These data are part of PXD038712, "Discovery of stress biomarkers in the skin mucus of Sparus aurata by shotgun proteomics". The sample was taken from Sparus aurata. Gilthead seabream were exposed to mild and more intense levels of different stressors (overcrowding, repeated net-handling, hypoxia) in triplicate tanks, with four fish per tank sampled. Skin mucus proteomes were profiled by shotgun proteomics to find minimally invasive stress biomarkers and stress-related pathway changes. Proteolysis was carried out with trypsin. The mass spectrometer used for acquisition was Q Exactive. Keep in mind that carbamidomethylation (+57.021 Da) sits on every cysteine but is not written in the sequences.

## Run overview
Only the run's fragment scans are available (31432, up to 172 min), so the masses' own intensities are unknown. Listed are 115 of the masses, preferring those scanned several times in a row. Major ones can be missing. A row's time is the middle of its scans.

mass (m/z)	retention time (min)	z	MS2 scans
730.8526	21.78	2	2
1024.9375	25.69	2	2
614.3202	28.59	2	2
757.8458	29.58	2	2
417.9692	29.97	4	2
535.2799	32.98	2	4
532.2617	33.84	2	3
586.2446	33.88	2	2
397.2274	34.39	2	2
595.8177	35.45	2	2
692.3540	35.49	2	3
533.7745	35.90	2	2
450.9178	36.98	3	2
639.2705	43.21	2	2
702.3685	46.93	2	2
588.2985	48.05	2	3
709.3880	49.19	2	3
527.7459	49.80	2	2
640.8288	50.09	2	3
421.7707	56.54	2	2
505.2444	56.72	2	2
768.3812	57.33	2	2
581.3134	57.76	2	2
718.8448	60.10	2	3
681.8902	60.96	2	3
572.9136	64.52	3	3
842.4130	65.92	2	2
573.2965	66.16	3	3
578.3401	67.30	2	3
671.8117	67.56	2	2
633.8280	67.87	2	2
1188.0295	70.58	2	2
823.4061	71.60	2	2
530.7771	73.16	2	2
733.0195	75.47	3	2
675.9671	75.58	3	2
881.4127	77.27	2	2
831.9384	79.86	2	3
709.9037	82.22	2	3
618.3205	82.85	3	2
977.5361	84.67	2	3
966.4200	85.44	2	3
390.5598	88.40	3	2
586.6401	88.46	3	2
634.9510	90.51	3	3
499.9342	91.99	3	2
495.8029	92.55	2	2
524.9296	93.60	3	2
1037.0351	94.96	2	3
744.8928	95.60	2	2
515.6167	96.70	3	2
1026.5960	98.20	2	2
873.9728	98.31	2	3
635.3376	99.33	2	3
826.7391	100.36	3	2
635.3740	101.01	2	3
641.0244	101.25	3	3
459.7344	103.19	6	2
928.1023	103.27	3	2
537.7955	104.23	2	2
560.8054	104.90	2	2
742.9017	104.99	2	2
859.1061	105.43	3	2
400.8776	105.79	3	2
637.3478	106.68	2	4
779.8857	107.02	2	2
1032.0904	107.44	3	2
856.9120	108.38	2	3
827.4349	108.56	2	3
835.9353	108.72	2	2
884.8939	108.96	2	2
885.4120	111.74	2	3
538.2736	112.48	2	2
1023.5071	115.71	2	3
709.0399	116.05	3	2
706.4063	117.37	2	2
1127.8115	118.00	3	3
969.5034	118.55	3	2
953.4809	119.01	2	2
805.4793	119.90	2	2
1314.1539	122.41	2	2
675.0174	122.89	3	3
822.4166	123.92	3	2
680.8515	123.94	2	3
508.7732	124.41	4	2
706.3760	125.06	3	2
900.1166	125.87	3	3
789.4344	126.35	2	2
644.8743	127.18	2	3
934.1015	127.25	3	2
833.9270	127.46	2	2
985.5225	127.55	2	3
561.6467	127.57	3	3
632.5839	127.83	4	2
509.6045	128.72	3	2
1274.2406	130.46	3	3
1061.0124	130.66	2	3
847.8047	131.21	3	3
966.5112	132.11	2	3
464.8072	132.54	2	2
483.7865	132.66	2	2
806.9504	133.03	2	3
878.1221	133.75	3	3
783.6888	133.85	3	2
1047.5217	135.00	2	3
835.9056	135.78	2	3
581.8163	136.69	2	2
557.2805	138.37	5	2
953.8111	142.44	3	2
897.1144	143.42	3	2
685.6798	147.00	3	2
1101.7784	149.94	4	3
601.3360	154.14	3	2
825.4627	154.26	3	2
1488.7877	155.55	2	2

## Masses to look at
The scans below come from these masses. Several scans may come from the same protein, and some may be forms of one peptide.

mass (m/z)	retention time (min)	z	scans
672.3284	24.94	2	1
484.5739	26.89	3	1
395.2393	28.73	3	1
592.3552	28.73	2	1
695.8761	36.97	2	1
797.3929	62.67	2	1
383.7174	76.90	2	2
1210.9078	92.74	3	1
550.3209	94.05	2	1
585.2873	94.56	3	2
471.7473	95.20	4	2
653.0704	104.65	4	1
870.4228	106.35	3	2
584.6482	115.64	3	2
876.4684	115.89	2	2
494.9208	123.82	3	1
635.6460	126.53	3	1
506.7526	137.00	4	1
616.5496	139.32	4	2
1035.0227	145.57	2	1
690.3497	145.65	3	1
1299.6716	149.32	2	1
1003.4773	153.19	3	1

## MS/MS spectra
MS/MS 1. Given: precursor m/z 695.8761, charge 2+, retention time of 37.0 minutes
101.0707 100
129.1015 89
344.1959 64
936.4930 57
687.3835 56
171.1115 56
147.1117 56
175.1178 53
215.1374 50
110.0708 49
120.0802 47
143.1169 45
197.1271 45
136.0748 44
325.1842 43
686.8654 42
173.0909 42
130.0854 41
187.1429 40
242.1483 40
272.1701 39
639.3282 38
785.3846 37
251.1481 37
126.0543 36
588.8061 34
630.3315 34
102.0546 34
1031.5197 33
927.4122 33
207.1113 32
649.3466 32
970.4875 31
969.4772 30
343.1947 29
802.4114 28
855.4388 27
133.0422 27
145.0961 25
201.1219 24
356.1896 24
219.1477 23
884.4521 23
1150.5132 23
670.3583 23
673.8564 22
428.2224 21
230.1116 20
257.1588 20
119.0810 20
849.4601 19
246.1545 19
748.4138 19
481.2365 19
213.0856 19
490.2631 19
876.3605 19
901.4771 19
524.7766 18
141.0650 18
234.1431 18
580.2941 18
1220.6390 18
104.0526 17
Candidates:
#1 LTQFVDTTGRPR [99%]
Peak assignments:
175.1178: y1
272.1701: y2
687.3835: y6
344.1959: y6++
802.4114: y7
901.4771: y8
524.7766: y9++
588.8061: y10++
639.3282: y11++
215.1374: b2
343.1947: b3
490.2631: b4
670.3583: y6-NH3
785.3846: y7-NH3
884.4521: y8-NH3
1031.5197: y9-NH3
580.2941: y10-NH3++
197.1271: b2-H2O
325.1842: b3-H2O
187.1429: a2
686.8654: precursor-H2O++
101.0707: imm(Q)
120.0802: imm(F)

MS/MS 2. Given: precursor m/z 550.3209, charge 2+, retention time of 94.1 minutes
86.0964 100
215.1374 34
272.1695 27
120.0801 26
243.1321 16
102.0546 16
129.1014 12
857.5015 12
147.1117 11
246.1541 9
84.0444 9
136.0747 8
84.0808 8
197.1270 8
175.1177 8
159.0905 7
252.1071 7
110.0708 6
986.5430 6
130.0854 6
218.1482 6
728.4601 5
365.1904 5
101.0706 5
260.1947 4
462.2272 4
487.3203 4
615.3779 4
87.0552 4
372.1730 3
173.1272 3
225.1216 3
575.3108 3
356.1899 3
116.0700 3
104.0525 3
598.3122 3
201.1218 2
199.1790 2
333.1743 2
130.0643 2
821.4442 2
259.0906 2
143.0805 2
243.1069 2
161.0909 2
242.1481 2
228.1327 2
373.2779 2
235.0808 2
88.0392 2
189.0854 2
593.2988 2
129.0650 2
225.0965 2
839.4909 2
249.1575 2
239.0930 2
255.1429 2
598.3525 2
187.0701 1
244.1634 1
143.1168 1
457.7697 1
Candidates:
#1 IEELQNLLK [99%]
Peak assignments:
147.1117: y1
260.1947: y2
373.2779: y3
487.3203: y4
244.1634: y4++
615.3779: y5
728.4601: y6
857.5015: y7
986.5430: y8
243.1321: b2
372.1730: b3
129.1014: y1-H2O
130.0854: y1-NH3
598.3525: y5-NH3
839.4909: y7-H2O
225.1216: b2-H2O
215.1374: a2
228.1327: internal NL
242.1481: internal LQ
243.1069: internal QN
259.0906: internal EE
356.1899: internal LQN
84.0444: imm(E-H2O)
84.0808: imm(K-NH3)
86.0964: imm(L/I)
87.0552: imm(N)
101.0706: imm(Q)
102.0546: imm(E)

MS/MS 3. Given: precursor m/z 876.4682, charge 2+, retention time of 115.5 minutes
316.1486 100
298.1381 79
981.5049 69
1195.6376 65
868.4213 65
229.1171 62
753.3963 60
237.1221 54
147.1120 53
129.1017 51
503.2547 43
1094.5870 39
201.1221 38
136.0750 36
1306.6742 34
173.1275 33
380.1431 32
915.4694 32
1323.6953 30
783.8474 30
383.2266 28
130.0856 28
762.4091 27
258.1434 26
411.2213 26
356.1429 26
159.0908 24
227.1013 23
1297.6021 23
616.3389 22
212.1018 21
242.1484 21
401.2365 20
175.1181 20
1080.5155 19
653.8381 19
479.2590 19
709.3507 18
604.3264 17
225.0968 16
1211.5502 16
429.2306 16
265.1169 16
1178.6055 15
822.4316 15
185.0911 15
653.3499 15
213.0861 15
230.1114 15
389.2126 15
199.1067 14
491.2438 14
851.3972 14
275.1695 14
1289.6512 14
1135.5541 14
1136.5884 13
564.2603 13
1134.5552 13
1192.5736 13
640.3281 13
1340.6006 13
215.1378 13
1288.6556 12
Candidates:
#1 IDSIQTLIDHINNQK [99%]
Peak assignments:
147.1120: y1
275.1695: y2
389.2126: y3
503.2547: y4
616.3389: y5
753.3963: y6
868.4213: y7
981.5049: y8
1094.5870: y9
1195.6376: y10
1323.6953: y11
762.4091: y13++
229.1171: b2
316.1486: b3
429.2306: b4
1136.5884: b10
129.1017: y1-H2O
130.0856: y1-NH3
258.1434: y2-NH3
851.3972: y7-NH3
1178.6055: y10-NH3
1306.6742: y11-NH3
653.3499: y11-H2O++
653.8381: y11-NH3++
298.1381: b3-H2O
411.2213: b4-H2O
640.3281: b6-H2O
201.1221: a2
401.2365: a4
212.1018: internal QT-H2O
215.1378: internal TL
230.1114: internal QT
242.1484: internal IQ
479.2590: internal LIDH

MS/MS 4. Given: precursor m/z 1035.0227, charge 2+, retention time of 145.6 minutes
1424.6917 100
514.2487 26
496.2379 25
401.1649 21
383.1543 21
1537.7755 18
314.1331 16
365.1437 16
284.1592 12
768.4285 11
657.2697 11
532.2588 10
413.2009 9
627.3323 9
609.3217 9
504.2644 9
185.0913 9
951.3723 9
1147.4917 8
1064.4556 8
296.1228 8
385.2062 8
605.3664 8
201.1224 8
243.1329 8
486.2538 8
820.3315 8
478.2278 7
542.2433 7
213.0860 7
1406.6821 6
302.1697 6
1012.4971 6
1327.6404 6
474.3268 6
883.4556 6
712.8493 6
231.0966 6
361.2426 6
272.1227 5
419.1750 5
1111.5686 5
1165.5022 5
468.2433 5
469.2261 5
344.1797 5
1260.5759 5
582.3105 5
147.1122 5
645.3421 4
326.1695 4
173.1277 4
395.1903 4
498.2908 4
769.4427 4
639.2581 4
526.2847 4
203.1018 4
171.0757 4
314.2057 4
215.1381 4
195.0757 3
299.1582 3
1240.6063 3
Candidates:
#1 ETTSLLPSEVEDYMLTLK [99%]
Peak assignments:
147.1122: y1
361.2426: y3
474.3268: y4
605.3664: y5
768.4285: y6
883.4556: y7
1012.4971: y8
1111.5686: y9
1240.6063: y10
1327.6404: y11
1424.6917: y12
712.8493: y12++
1537.7755: y13
231.0966: b2
419.1750: b4
532.2588: b5
645.3421: b6
1406.6821: y12-H2O
213.0860: b2-H2O
314.1331: b3-H2O
401.1649: b4-H2O
514.2487: b5-H2O
627.3323: b6-H2O
203.1018: a2
504.2644: a5
173.1277: internal SL-CO
185.0913: internal PS
201.1224: internal SL
215.1381: internal LT
284.1592: internal TSL-H2O
302.1697: internal TSL
314.2057: internal SLL
413.2009: internal PSEV
542.2433: internal PSEVE
657.2697: internal PSEVED

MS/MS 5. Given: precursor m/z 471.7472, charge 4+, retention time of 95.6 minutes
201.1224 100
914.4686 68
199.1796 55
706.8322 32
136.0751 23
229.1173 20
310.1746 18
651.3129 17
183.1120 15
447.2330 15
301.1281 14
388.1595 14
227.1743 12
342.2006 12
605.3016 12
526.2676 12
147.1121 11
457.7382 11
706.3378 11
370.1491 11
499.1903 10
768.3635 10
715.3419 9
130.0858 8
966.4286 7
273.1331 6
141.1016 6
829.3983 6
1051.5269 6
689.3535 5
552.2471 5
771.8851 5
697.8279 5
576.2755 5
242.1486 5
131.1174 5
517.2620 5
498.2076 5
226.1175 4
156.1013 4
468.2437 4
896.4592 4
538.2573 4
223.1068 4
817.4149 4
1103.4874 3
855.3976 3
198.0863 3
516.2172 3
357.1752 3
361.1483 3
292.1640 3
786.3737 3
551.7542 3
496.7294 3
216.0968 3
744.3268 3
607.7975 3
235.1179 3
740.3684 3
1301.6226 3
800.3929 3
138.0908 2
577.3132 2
Candidates:
#1 LLDLQSYHPQLEHYK [99%]
Peak assignments:
147.1121: y1
310.1746: y2
447.2330: y3
576.2755: y4
689.3535: y5
817.4149: y6
914.4686: y7
457.7382: y7++
1051.5269: y8
526.2676: y8++
607.7975: y9++
1301.6226: y10
651.3129: y10++
715.3419: y11++
771.8851: y12++
829.3983: y13++
227.1743: b2
342.2006: b3
130.0858: y1-NH3
292.1640: y2-H2O
800.3929: y6-NH3
896.4592: y7-H2O
517.2620: y8-H2O++
706.3378: y11-H2O++
706.8322: y11-NH3++
199.1796: a2
198.0863: internal QS-H2O
201.1224: internal LD-CO
216.0968: internal QS
226.1175: internal PQ
229.1173: internal LD
235.1179: internal HP
242.1486: internal LQ
273.1331: internal YH-CO
301.1281: internal YH
357.1752: internal DLQ
370.1491: internal SYH-H2O
388.1595: internal SYH
468.2437: internal PQLE
516.2172: internal QSYH
605.3016: internal PQLEH
768.3635: internal PQLEHY
136.0751: imm(Y)

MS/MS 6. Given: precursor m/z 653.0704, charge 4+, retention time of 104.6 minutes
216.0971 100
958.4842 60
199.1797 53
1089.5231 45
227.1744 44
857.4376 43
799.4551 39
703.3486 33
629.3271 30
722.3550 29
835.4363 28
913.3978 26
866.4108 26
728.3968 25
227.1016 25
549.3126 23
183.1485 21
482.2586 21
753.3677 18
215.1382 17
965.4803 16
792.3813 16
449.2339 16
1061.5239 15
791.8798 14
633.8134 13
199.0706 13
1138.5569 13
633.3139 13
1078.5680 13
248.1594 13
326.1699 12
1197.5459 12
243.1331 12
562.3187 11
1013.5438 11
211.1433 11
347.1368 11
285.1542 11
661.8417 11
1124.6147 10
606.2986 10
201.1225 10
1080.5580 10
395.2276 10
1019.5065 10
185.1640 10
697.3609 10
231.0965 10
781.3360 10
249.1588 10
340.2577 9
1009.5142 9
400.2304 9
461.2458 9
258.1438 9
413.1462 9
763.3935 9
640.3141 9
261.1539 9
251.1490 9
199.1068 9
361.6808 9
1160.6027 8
Candidates:
#1 LIETASWGDDQAAIEQQLNNHQK [90%]
Peak assignments:
640.3141: y5
1009.5142: y8
1138.5569: y9
661.8417: y11++
697.3609: y12++
227.1744: b2
258.1438: y2-NH3
199.1797: a2

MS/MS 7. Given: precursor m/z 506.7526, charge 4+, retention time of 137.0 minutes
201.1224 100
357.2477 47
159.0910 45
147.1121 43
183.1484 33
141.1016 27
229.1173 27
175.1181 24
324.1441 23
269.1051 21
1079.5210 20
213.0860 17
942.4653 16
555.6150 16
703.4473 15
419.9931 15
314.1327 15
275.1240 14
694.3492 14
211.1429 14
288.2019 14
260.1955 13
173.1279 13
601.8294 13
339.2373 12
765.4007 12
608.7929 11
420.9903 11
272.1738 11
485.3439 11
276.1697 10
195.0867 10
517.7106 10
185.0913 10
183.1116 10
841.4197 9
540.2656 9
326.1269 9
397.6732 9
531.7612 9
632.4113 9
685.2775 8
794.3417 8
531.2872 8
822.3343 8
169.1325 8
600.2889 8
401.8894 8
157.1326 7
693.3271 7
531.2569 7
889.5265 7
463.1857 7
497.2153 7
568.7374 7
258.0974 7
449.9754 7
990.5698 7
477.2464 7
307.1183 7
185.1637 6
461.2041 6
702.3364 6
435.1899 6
Candidates:
#1 DLMHMGHPDTWAFKPIK [99%]
Peak assignments:
147.1121: y1
260.1955: y2
357.2477: y3
485.3439: y4
632.4113: y5
703.4473: y6
889.5265: y7
990.5698: y8
601.8294: y10++
555.6150: y14+++
229.1173: b2
497.2153: b4
685.2775: b6
822.3343: b7
517.7106: b9++
339.2373: y3-H2O
201.1224: a2
794.3417: a7
183.1484: internal PI-CO
185.0913: internal PD-CO
195.0867: internal GH
211.1429: internal PI
213.0860: internal PD
269.1051: internal MH
276.1697: internal FK
314.1327: internal PDT
326.1269: internal HMG
463.1857: internal HMGH
159.0910: imm(W)

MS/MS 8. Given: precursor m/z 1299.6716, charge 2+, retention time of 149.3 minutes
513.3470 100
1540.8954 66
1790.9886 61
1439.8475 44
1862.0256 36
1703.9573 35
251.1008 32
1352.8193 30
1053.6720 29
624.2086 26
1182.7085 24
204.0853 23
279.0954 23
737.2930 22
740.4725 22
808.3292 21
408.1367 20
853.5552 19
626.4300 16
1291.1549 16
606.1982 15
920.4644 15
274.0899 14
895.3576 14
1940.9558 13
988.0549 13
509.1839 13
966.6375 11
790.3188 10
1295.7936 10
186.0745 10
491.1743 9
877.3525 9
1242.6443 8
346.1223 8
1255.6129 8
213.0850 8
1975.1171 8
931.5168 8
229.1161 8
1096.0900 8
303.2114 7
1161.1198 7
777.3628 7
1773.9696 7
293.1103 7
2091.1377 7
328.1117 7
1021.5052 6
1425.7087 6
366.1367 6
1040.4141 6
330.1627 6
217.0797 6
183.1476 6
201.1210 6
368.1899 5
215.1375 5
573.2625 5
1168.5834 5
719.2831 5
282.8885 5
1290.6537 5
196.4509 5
Candidates:
#1 DYETDLASYTSGLESLLNIPIKR [99%]
Peak assignments:
303.2114: y2
513.3470: y4
626.4300: y5
740.4725: y6
853.5552: y7
966.6375: y8
1053.6720: y9
1182.7085: y10
1295.7936: y11
1352.8193: y12
1439.8475: y13
1540.8954: y14
1703.9573: y15
1790.9886: y16
1862.0256: y17
931.5168: y17++
1975.1171: y18
988.0549: y18++
1096.0900: y20++
279.0954: b2
408.1367: b3
509.1839: b4
624.2086: b5
737.2930: b6
808.3292: b7
895.3576: b8
1773.9696: y16-NH3
491.1743: b4-H2O
606.1982: b5-H2O
719.2831: b6-H2O
790.3188: b7-H2O
877.3525: b8-H2O
1040.4141: b9-H2O
251.1008: a2
1290.6537: precursor-H2O++
1291.1549: precursor-NH3++
201.1210: internal SL
217.0797: internal TD
229.1161: internal DL
293.1103: internal YE
328.1117: internal ETD-H2O
330.1627: internal TDL
346.1223: internal ETD

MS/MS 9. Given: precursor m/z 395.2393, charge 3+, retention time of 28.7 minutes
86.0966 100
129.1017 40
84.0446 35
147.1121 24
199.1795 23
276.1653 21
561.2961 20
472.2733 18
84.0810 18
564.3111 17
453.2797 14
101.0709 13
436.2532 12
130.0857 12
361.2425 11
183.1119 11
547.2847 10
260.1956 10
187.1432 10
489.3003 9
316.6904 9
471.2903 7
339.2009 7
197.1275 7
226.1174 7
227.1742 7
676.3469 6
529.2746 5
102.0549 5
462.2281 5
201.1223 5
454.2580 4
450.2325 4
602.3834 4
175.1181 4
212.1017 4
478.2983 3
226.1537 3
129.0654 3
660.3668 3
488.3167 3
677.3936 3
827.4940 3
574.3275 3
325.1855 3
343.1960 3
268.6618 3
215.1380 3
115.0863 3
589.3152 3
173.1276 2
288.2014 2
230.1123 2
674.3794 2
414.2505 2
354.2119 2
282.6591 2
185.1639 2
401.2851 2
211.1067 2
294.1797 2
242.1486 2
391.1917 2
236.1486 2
Candidates:
#1 EVKPQIQTLK [99%]
Peak assignments:
147.1121: y1
260.1956: y2
361.2425: y3
489.3003: y4
602.3834: y5
827.4940: y7
414.2505: y7++
478.2983: y8++
129.1017: y1-H2O
130.0857: y1-NH3
471.2903: y4-H2O
472.2733: y4-NH3
236.1486: y4-H2O++
211.1067: b2-H2O
339.2009: b3-H2O
436.2532: b4-H2O
564.3111: b5-H2O
282.6591: b5-H2O++
677.3936: b6-H2O
102.0549: a1
201.1223: a2
187.1432: internal TL-CO
197.1275: internal TL-H2O
212.1017: internal QT-H2O
215.1380: internal TL
226.1174: internal PQ
226.1537: internal KP
230.1123: internal QT
242.1486: internal QI
325.1855: internal IQT-H2O
343.1960: internal IQT
354.2119: internal KPQ
453.2797: internal VKPQ
84.0446: imm(E-H2O)
84.0810: imm(K-NH3)
86.0966: imm(L/I)
101.0709: imm(Q)

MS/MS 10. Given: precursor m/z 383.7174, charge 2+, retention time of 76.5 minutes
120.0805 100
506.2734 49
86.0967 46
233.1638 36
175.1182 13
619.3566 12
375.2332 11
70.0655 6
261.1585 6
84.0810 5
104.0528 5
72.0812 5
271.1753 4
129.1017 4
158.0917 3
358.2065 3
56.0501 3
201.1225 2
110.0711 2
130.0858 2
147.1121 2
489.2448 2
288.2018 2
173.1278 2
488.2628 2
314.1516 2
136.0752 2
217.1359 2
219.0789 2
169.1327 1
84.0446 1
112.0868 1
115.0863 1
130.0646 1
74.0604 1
Candidates:
#1 TVAHPNK [85%]
Peak assignments:
147.1121: y1
358.2065: y3
201.1225: b2
506.2734: b5
129.1017: y1-H2O
130.0858: y1-NH3
488.2628: b5-H2O
74.0604: a1
173.1278: a2
70.0655: imm(P)
72.0812: imm(V)
84.0810: imm(K-NH3)
110.0711: imm(H)

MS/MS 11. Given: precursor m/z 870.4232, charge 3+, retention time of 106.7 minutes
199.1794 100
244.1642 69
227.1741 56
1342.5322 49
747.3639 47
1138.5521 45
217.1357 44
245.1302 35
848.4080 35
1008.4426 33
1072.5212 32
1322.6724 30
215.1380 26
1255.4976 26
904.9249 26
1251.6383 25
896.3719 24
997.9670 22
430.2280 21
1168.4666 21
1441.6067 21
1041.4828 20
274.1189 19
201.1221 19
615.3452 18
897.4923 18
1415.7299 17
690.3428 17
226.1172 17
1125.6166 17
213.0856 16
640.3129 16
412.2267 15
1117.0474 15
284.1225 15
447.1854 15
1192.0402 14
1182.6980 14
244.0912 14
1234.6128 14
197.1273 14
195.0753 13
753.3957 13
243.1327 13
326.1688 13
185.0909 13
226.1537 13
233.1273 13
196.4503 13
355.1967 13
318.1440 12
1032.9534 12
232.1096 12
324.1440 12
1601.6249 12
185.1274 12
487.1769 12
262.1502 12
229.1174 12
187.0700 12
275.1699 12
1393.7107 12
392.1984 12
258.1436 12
Same neutral mass as scan 6, at another charge, but 2 min later. Recurring here: that scan's b2, y5 and y9.
Candidates:
#1 LIETASWGDDQAAIEQQLNNHQK [99%]
Peak assignments:
275.1699: y2
412.2267: y3
640.3129: y5
753.3957: y6
1138.5521: y9
1251.6383: y10
1322.6724: y11
1393.7107: y12
904.9249: y16++
997.9670: y17++
1041.4828: y18++
1192.0402: y21++
227.1741: b2
258.1436: y2-NH3
1234.6128: y10-NH3
199.1794: a2
Another precursor seems to contribute: MLFTSNSDICVSSCCTGPYGEPK/3 at m/z 870.70, with y2 244.1642, b2 245.1302, b3 392.1984, y4 430.2280, y6 690.3428, y7 747.3639, y8 848.4080, b8 896.3719, y9 1008.4426, y10 1168.4666, y11 1255.4976, y12 1342.5322, y13 1441.6067, y14 1601.6249

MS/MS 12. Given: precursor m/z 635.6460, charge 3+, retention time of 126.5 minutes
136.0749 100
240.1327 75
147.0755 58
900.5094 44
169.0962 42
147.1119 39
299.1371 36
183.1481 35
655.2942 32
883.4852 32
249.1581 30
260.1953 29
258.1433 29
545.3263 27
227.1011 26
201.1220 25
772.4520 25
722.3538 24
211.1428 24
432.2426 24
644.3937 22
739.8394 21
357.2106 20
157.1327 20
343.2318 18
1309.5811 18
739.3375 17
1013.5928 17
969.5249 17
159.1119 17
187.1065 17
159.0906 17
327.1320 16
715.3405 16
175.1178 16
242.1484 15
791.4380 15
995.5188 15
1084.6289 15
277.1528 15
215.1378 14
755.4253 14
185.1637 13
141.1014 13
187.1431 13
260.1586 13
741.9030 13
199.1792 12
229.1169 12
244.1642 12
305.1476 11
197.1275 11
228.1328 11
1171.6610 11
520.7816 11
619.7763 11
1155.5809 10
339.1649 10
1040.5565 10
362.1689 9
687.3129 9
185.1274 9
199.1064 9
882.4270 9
Candidates:
#1 WLNVHFHCSGAPAAPLQ [90%]
Peak assignments:
147.0755: y1
260.1586: y2
357.2106: y3
619.7763: b10++
1309.5811: b11
655.2942: b11++
739.3375: b13++
242.1484: y2-H2O
159.0906: imm(W)
739.8394: b13++ iso1

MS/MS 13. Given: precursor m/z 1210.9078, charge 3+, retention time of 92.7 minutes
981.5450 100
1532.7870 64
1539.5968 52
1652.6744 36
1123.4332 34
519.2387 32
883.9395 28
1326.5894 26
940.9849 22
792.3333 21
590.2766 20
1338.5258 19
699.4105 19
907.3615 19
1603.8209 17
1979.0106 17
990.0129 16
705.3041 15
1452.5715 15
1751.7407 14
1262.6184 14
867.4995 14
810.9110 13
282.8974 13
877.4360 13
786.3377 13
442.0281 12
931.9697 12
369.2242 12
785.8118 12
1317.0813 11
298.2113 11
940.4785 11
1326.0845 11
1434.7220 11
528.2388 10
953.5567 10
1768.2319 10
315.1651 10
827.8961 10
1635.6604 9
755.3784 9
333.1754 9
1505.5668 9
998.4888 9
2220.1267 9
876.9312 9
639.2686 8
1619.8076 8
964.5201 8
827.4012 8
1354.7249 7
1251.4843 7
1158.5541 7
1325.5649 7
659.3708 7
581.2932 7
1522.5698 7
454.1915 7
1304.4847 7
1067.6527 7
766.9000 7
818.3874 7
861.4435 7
Candidates:
#1 LIAASSRPANPPGSDGQFLVLSNSQSEDSDAGEEGK [99%]
Peak assignments:
333.1754: y3
519.2387: y5
590.2766: y6
705.3041: y7
792.3333: y8
907.3615: y9
1123.4332: y11
1251.4843: y12
1338.5258: y13
1452.5715: y14
1539.5968: y15
1652.6744: y16
1751.7407: y17
298.2113: b3
699.4105: b7
867.4995: b9
981.5450: b10
1434.7220: b15
1619.8076: b17
883.9395: b18++
940.4785: b19++
1979.0106: b20
990.0129: b20++
315.1651: y3-H2O
1522.5698: y15-NH3
1635.6604: y16-NH3
1317.0813: y26-NH3++
964.5201: b10-NH3
931.9697: b19-NH3++
454.1915: internal PPGSD
940.9849: b19++ iso1

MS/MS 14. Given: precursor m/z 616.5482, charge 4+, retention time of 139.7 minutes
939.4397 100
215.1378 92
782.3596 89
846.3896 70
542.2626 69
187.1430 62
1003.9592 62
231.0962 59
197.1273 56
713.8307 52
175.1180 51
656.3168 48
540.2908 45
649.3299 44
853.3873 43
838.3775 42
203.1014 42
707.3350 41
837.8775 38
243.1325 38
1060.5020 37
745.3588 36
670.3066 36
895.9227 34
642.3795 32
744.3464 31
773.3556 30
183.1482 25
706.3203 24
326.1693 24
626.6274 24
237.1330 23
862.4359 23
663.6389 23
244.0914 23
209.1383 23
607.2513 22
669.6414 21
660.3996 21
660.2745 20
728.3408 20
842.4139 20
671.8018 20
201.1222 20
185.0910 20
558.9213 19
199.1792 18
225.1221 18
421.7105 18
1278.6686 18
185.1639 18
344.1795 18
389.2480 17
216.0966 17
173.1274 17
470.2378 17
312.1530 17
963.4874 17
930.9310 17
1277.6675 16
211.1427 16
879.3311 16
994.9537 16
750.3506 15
Candidates:
#1 ITELESVQHDIDSMREEYLR [99%]
Peak assignments:
175.1180: y1
542.2626: y8++
656.3168: y10++
713.8307: y11++
782.3596: y12++
846.3896: y13++
895.9227: y14++
939.4397: y15++
626.6274: y15+++
1003.9592: y16++
669.6414: y16+++
1060.5020: y17++
707.3350: y17+++
750.3506: y18+++
215.1378: b2
344.1795: b3
773.3556: y12-H2O++
837.8775: y13-NH3++
930.9310: y15-NH3++
994.9537: y16-H2O++
197.1273: b2-H2O
326.1693: b3-H2O
187.1430: a2
203.1014: internal TE-CO
225.1221: internal EL-H2O
231.0962: internal TE
243.1325: internal EL
838.3775: y13-NH3++ iso1

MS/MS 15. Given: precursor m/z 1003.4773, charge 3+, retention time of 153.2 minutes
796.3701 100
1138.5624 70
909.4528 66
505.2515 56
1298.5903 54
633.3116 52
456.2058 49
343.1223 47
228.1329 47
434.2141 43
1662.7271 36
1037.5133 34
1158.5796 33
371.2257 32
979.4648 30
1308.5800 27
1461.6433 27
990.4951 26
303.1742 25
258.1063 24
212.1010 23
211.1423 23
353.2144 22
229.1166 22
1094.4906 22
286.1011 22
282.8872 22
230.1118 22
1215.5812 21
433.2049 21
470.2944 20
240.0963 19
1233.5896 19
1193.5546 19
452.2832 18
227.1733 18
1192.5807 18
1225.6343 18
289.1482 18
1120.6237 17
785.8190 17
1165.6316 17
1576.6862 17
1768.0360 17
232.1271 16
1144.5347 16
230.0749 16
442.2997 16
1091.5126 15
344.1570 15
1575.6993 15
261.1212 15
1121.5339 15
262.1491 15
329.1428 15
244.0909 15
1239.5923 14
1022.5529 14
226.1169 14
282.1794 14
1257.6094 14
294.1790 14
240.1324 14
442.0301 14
Candidates:
#1 SLLGVFEEDTAAISNYCTQLYQAMQR [99%]
Peak assignments:
303.1742: y2
434.2141: y3
505.2515: y4
633.3116: y5
796.3701: y6
909.4528: y7
1037.5133: y8
1138.5624: y9
1298.5903: y10
1461.6433: y11
1575.6993: y12
1662.7271: y13
371.2257: b4
470.2944: b5
1091.5126: b10
1233.5896: b12
1121.5339: y9-NH3
353.2144: b4-H2O
452.2832: b5-H2O
1144.5347: b11-H2O
1215.5812: b12-H2O
442.2997: a5
212.1010: internal TQ-H2O
227.1733: internal LL
230.1118: internal TQ
433.2049: internal GVFE

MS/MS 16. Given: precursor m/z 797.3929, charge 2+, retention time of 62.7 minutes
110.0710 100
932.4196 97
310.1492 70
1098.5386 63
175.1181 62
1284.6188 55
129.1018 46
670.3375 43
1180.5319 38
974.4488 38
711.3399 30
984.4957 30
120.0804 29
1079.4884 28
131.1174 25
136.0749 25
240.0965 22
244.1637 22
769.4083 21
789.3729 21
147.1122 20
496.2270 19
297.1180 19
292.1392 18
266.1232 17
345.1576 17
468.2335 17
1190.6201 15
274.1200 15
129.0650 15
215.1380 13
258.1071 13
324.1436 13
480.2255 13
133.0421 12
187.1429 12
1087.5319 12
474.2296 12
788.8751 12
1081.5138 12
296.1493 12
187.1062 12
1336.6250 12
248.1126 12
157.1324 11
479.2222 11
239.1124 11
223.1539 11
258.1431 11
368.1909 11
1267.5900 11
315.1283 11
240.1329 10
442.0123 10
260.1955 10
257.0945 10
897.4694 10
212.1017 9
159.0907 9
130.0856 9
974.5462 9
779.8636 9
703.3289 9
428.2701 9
Candidates:
#1 ATHWNSQVGGPFHR [90%]
Peak assignments:
175.1181: y1
670.3375: y6
769.4083: y7
897.4694: y8
984.4957: y9
1098.5386: y10
1284.6188: y11
711.3399: y12++
310.1492: b3
496.2270: b4
1081.5138: y10-NH3
1267.5900: y11-NH3
292.1392: b3-H2O
468.2335: a4
788.8751: precursor-NH3++
212.1017: internal GGP
239.1124: internal TH
296.1493: internal HW-CO
324.1436: internal HW
110.0710: imm(H)
120.0804: imm(F)
159.0907: imm(W)
789.3729: precursor-NH3++ iso1
Another precursor seems to contribute: EQGVTFPSGEMQQR/2 at m/z 797.37, with b2 258.1071, b3 315.1283, y8 932.4196, y9 1079.4884, y10 1180.5319, y12 1336.6250

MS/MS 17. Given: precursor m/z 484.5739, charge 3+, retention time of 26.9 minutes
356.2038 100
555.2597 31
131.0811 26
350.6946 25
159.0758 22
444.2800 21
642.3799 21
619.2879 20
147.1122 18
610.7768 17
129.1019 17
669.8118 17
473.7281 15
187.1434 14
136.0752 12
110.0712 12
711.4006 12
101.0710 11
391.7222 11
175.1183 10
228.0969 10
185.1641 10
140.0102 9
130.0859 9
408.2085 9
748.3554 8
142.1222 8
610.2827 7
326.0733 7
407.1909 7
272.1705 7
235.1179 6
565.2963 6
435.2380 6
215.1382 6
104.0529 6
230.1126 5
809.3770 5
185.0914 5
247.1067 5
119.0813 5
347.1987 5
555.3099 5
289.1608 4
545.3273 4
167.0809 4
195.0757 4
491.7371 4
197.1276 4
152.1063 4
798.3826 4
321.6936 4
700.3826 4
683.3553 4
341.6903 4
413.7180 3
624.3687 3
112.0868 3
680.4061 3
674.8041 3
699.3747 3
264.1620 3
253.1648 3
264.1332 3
Candidates:
#1 LTQYMDSQGRPR [99%]
Peak assignments:
175.1183: y1
272.1705: y2
700.3826: y6
350.6946: y6++
408.2085: y7++
473.7281: y8++
555.2597: y9++
619.2879: y10++
669.8118: y11++
215.1382: b2
683.3553: y6-NH3
341.6903: y6-H2O++
798.3826: y7-NH3
610.2827: y10-H2O++
610.7768: y10-NH3++
197.1276: b2-H2O
187.1434: a2
101.0710: imm(Q)
104.0529: imm(M)
112.0868: imm(R-NH3)
136.0752: imm(Y)

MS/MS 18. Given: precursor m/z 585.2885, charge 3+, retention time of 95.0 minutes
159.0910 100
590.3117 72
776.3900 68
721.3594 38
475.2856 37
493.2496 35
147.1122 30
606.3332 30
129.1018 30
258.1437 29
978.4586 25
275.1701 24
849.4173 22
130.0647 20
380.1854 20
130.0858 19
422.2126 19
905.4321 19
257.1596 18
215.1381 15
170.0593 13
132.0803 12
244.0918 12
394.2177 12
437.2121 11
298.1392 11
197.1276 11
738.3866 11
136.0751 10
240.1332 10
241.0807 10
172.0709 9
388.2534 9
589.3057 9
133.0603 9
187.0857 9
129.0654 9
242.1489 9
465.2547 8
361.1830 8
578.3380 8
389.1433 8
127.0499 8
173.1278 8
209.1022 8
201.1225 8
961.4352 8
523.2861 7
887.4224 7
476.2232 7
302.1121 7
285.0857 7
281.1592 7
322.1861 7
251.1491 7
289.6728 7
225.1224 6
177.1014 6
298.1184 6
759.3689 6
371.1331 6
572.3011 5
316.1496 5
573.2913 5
Candidates:
#1 GNLHALDQEWDSLQK [99%]
Peak assignments:
147.1122: y1
275.1701: y2
388.2534: y3
475.2856: y4
590.3117: y5
776.3900: y6
905.4321: y7
172.0709: b2
422.2126: b4
493.2496: b5
606.3332: b6
721.3594: b7
361.1830: b7++
849.4173: b8
978.4586: b9
129.1018: y1-H2O
130.0858: y1-NH3
258.1437: y2-NH3
572.3011: y5-H2O
573.2913: y5-NH3
759.3689: y6-NH3
380.1854: y6-NH3++
887.4224: y7-H2O
476.2232: b5-NH3
589.3057: b6-NH3
961.4352: b9-NH3
257.1596: a3
394.2177: a4
465.2547: a5
578.3380: a6
173.1278: internal SL-CO
201.1225: internal SL
209.1022: internal HA
242.1489: internal LQ
244.0918: internal DQ
251.1491: internal LH
298.1392: internal DSL-H2O
302.1121: internal WD
316.1496: internal DSL
322.1861: internal LHA
371.1331: internal WDS-H2O
389.1433: internal WDS
437.2121: internal HALD
159.0910: imm(W)

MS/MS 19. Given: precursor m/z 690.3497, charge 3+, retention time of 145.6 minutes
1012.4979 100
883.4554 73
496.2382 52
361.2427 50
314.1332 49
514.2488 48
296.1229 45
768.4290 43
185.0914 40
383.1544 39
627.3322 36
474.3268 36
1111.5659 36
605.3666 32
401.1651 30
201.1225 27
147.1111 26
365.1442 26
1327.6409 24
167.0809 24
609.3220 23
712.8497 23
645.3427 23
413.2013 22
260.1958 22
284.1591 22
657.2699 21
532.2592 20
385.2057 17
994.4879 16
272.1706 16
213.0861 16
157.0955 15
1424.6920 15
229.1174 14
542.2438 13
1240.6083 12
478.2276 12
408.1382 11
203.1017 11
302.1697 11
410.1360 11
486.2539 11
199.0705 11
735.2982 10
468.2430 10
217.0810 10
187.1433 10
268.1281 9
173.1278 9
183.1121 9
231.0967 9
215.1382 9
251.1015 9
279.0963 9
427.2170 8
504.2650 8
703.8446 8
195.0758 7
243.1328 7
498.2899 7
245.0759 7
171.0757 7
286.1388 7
The same neutral mass as scan 4, at another charge and at about the same time. The peaks in common include that scan's y6, y7, y8, y9, y10, y11, y12 and y12++.
Candidates:
#1 ETTSLLPSEVEDYMLTLK [99%]
Peak assignments:
147.1111: y1
260.1958: y2
361.2427: y3
474.3268: y4
605.3666: y5
768.4290: y6
883.4554: y7
1012.4979: y8
1111.5659: y9
1240.6083: y10
1327.6409: y11
1424.6920: y12
712.8497: y12++
231.0967: b2
532.2592: b5
645.3427: b6
994.4879: y8-H2O
703.8446: y12-H2O++
213.0861: b2-H2O
314.1332: b3-H2O
401.1651: b4-H2O
514.2488: b5-H2O
627.3322: b6-H2O
203.1017: a2
504.2650: a5
157.0955: internal PS-CO
167.0809: internal PS-H2O
173.1278: internal SL-CO
183.1121: internal SL-H2O
185.0914: internal PS
187.1433: internal LT-CO
199.0705: internal SE-H2O
201.1225: internal SL
215.1382: internal LT
217.0810: internal SE
229.1174: internal EV
245.0759: internal ED
251.1015: internal DY-CO
279.0963: internal DY
284.1591: internal TSL-H2O
302.1697: internal TSL
408.1382: internal EDY
410.1360: internal DYM
413.2013: internal PSEV
427.2170: internal LPSE
542.2438: internal PSEVE
657.2699: internal PSEVED

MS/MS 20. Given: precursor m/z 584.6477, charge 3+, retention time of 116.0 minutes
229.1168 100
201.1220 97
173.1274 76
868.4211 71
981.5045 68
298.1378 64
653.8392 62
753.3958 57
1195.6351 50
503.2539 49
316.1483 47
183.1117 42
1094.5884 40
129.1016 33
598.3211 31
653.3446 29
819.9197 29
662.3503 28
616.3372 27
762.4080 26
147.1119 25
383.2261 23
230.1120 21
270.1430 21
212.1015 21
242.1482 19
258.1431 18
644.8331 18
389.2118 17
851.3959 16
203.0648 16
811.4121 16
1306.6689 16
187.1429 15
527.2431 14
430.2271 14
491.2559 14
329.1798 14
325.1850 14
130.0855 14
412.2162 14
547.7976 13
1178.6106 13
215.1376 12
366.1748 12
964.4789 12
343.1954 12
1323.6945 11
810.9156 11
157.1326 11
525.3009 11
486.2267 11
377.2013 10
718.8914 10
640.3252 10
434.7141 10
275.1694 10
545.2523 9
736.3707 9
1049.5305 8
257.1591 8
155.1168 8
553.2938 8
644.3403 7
The same neutral mass as scan 3, at another charge. Recurring here: scan 3's y5, y6, y7, y8, y9, y10, y11 and y13++.
Candidates:
#1 IDSIQTLIDHINNQK [99%]
Peak assignments:
147.1119: y1
275.1694: y2
389.2118: y3
503.2539: y4
616.3372: y5
753.3958: y6
377.2013: y6++
868.4211: y7
434.7141: y7++
981.5045: y8
491.2559: y8++
1094.5884: y9
547.7976: y9++
1195.6351: y10
598.3211: y10++
1323.6945: y11
662.3503: y11++
718.8914: y12++
762.4080: y13++
819.9197: y14++
229.1168: b2
316.1483: b3
129.1016: y1-H2O
130.0855: y1-NH3
257.1591: y2-H2O
258.1431: y2-NH3
486.2267: y4-NH3
736.3707: y6-NH3
851.3959: y7-NH3
964.4789: y8-NH3
1178.6106: y10-NH3
1306.6689: y11-NH3
653.3446: y11-H2O++
653.8392: y11-NH3++
810.9156: y14-H2O++
811.4121: y14-NH3++
298.1378: b3-H2O
640.3252: b6-H2O
201.1220: a2
187.1429: internal TL-CO
203.0648: internal DS
212.1015: internal QT-H2O
215.1376: internal TL
230.1120: internal QT
242.1482: internal IQ
325.1850: internal IQT-H2O
329.1798: internal SIQ
343.1954: internal IQT
366.1748: internal IDH
430.2271: internal SIQT

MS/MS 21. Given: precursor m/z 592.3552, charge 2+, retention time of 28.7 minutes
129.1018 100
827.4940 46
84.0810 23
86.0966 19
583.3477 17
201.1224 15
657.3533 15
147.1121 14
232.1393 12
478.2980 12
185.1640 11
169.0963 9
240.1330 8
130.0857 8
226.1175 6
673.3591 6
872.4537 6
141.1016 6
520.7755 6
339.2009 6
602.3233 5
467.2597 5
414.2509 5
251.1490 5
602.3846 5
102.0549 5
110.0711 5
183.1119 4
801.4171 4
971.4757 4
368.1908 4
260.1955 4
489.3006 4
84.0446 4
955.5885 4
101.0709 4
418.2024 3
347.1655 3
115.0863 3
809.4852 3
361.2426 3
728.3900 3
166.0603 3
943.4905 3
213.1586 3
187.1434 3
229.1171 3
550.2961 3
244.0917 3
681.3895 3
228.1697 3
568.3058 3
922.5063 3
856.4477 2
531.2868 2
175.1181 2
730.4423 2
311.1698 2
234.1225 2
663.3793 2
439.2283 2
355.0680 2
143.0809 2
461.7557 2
The same neutral mass as scan 9, in a different charge state and at about the same time. The peaks in common include scan 9's y1, y2, y3, y4, y5, y7, y7++ and y8++.
Candidates:
#1 EVKPQIQTLK [99%]
Peak assignments:
147.1121: y1
260.1955: y2
361.2426: y3
489.3006: y4
602.3846: y5
730.4423: y6
827.4940: y7
414.2509: y7++
955.5885: y8
478.2980: y8++
229.1171: b2
129.1018: y1-H2O
130.0857: y1-NH3
809.4852: y7-H2O
339.2009: b3-H2O
102.0549: a1
201.1224: a2
583.3477: precursor-H2O++
467.2597: internal PQIQ
568.3058: internal PQIQT
681.3895: internal PQIQTL
84.0446: imm(E-H2O)
84.0810: imm(K-NH3)
86.0966: imm(L/I)
101.0709: imm(Q)
Another precursor seems to contribute: VLDGAAPPATSGK/2 at m/z 592.32, with b2 213.1586, y7 657.3533, y8 728.3900, y10 856.4477, y11 971.4757

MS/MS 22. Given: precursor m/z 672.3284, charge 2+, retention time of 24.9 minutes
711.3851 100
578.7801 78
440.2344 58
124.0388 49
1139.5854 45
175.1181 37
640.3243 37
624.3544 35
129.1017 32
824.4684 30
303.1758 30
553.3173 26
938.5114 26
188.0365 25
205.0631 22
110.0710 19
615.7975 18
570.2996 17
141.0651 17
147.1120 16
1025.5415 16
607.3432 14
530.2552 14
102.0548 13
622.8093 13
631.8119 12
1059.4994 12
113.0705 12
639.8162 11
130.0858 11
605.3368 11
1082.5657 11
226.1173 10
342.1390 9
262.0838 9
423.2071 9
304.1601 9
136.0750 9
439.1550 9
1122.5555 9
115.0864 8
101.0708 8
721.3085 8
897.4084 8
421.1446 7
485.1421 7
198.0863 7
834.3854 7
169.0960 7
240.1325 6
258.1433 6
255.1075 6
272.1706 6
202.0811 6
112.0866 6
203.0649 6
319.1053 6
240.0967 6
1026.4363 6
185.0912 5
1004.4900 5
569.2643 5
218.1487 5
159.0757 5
Candidates:
#1 GM[+15.9949]GGSNLSAIHQR [99%]
Peak assignments:
175.1181: y1
303.1758: y2
440.2344: y3
553.3173: y4
624.3544: y5
711.3851: y6
824.4684: y7
938.5114: y8
1025.5415: y9
1082.5657: y10
1139.5854: y11
570.2996: y11++
205.0631: b2
262.0838: b3
319.1053: b4
423.2071: y3-NH3
1122.5555: y11-NH3
141.0651: b2-CH4SO
198.0863: b3-CH4SO
255.1075: b4-CH4SO
342.1390: b5-CH4SO
569.2643: b7-CH4SO
640.3243: precursor-CH4SO++
159.0757: internal SA
202.0811: internal SN
101.0708: imm(Q)
110.0710: imm(H)
112.0866: imm(R-NH3)

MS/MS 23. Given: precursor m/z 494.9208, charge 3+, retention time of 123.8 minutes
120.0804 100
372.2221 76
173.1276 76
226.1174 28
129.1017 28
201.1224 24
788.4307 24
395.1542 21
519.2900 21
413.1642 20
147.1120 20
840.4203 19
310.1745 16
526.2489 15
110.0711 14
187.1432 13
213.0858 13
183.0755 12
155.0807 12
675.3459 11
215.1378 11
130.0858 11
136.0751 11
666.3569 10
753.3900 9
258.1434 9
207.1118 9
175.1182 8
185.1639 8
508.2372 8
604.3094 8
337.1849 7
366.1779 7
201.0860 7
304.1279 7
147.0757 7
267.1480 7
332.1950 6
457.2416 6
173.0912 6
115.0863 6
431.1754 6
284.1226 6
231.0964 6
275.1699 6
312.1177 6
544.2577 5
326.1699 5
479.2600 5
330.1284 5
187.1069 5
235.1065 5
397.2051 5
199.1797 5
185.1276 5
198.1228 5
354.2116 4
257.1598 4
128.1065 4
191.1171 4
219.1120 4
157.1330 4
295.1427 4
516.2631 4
Candidates:
#1 EAETLVSSFFPQK [99%]
Peak assignments:
147.1120: y1
275.1699: y2
372.2221: y3
519.2900: y4
666.3569: y5
753.3900: y6
840.4203: y7
201.0860: b2
330.1284: b3
431.1754: b4
544.2577: b5
129.1017: y1-H2O
130.0858: y1-NH3
257.1598: y2-H2O
258.1434: y2-NH3
354.2116: y3-H2O
183.0755: b2-H2O
312.1177: b3-H2O
413.1642: b4-H2O
526.2489: b5-H2O
173.0912: a2
516.2631: a5
187.1069: internal VS
187.1432: internal TL-CO
198.1228: internal PQ-CO
207.1118: internal SF-CO
213.0858: internal ET-H2O
215.1378: internal TL
226.1174: internal PQ
231.0964: internal ET
235.1065: internal SF
267.1480: internal FF-CO
295.1427: internal FF
120.0804: imm(F)

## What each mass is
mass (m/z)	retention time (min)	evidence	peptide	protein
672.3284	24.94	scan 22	GM[+15.9949]GGSNLSAIHQR	Desmoplakin b (A0A671W225)
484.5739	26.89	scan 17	LTQYMDSQGRPR	a variant or close relative of camk2g
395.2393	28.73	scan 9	EVKPQIQTLK	PSME1
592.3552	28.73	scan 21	EVKPQIQTLK	PSME1
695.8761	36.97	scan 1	LTQFVDTTGRPR	camk2g
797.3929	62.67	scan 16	ATHWNSQVGGPFHR	Desmoplakin b (A0A671W225)
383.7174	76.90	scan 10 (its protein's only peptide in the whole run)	TVAHPNK	Tumor necrosis factor receptor superfamily member 26-like (A0A671WJP3) (rests on one peptide)
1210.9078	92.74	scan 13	LIAASSRPANPPGSDGQFLVLSNSQSEDSDAGEEGK	APPL1
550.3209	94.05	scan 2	IEELQNLLK	PSME1
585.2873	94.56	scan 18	GNLHALDQEWDSLQK	Desmoplakin b (A0A671W225)
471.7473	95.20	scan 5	LLDLQSYHPQLEHYK	Desmoplakin b (A0A671W225)
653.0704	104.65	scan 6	LIETASWGDDQAAIEQQLNNHQK	Desmoplakin b (A0A671W225)
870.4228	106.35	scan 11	LIETASWGDDQAAIEQQLNNHQK	Desmoplakin b (A0A671W225)
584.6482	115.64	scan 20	IDSIQTLIDHINNQK	Desmoplakin b (A0A671W225)
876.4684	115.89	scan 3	IDSIQTLIDHINNQK	Desmoplakin b (A0A671W225)
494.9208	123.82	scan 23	EAETLVSSFFPQK	PSME1
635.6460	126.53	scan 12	WLNVHFHCSGAPAAPLQ	camk2g
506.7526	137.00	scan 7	DLMHMGHPDTWAFKPIK	RBM19
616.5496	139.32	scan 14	ITELESVQHDIDSMREEYLR	Desmoplakin b (A0A671W225)
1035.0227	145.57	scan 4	ETTSLLPSEVEDYMLTLK	Desmoplakin b (A0A671W225)
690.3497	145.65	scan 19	ETTSLLPSEVEDYMLTLK	Desmoplakin b (A0A671W225)
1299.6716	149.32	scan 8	DYETDLASYTSGLESLLNIPIKR	Desmoplakin b (A0A671W225)
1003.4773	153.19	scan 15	SLLGVFEEDTAAISNYCTQLYQAMQR	APPL1

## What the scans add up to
- Scans 1, 12 and 17: 3 peptides of calcium/calmodulin-dependent protein kinase (camk2g, A0A671WWU9) or of its close relatives.
- Scans 2, 9, 21 and 23: 3 peptides of Proteasome activator complex subunit 1 (PSME1, A0A671VJZ2). These scans cover residues 24-45 and 117-126 of its 250 residues.
- Scans 3, 4, 5, 6, 8, 11, 14, 16, 18, 19, 20 and 22: 9 peptides of Desmoplakin b (LOC115591463, A0A671W225). These scans cover residues 99-111, 223-245, 270-284, 797-816, 890-907, 930-943, 973-987, 1012-1026 and 1055-1077 of its 4676 residues.
- Scans 13 and 15: 2 peptides of DCC-interacting protein 13-alpha (APPL1, A0A671X9V0). These scans cover residues 21-46 and 666-701 of its 708 residues.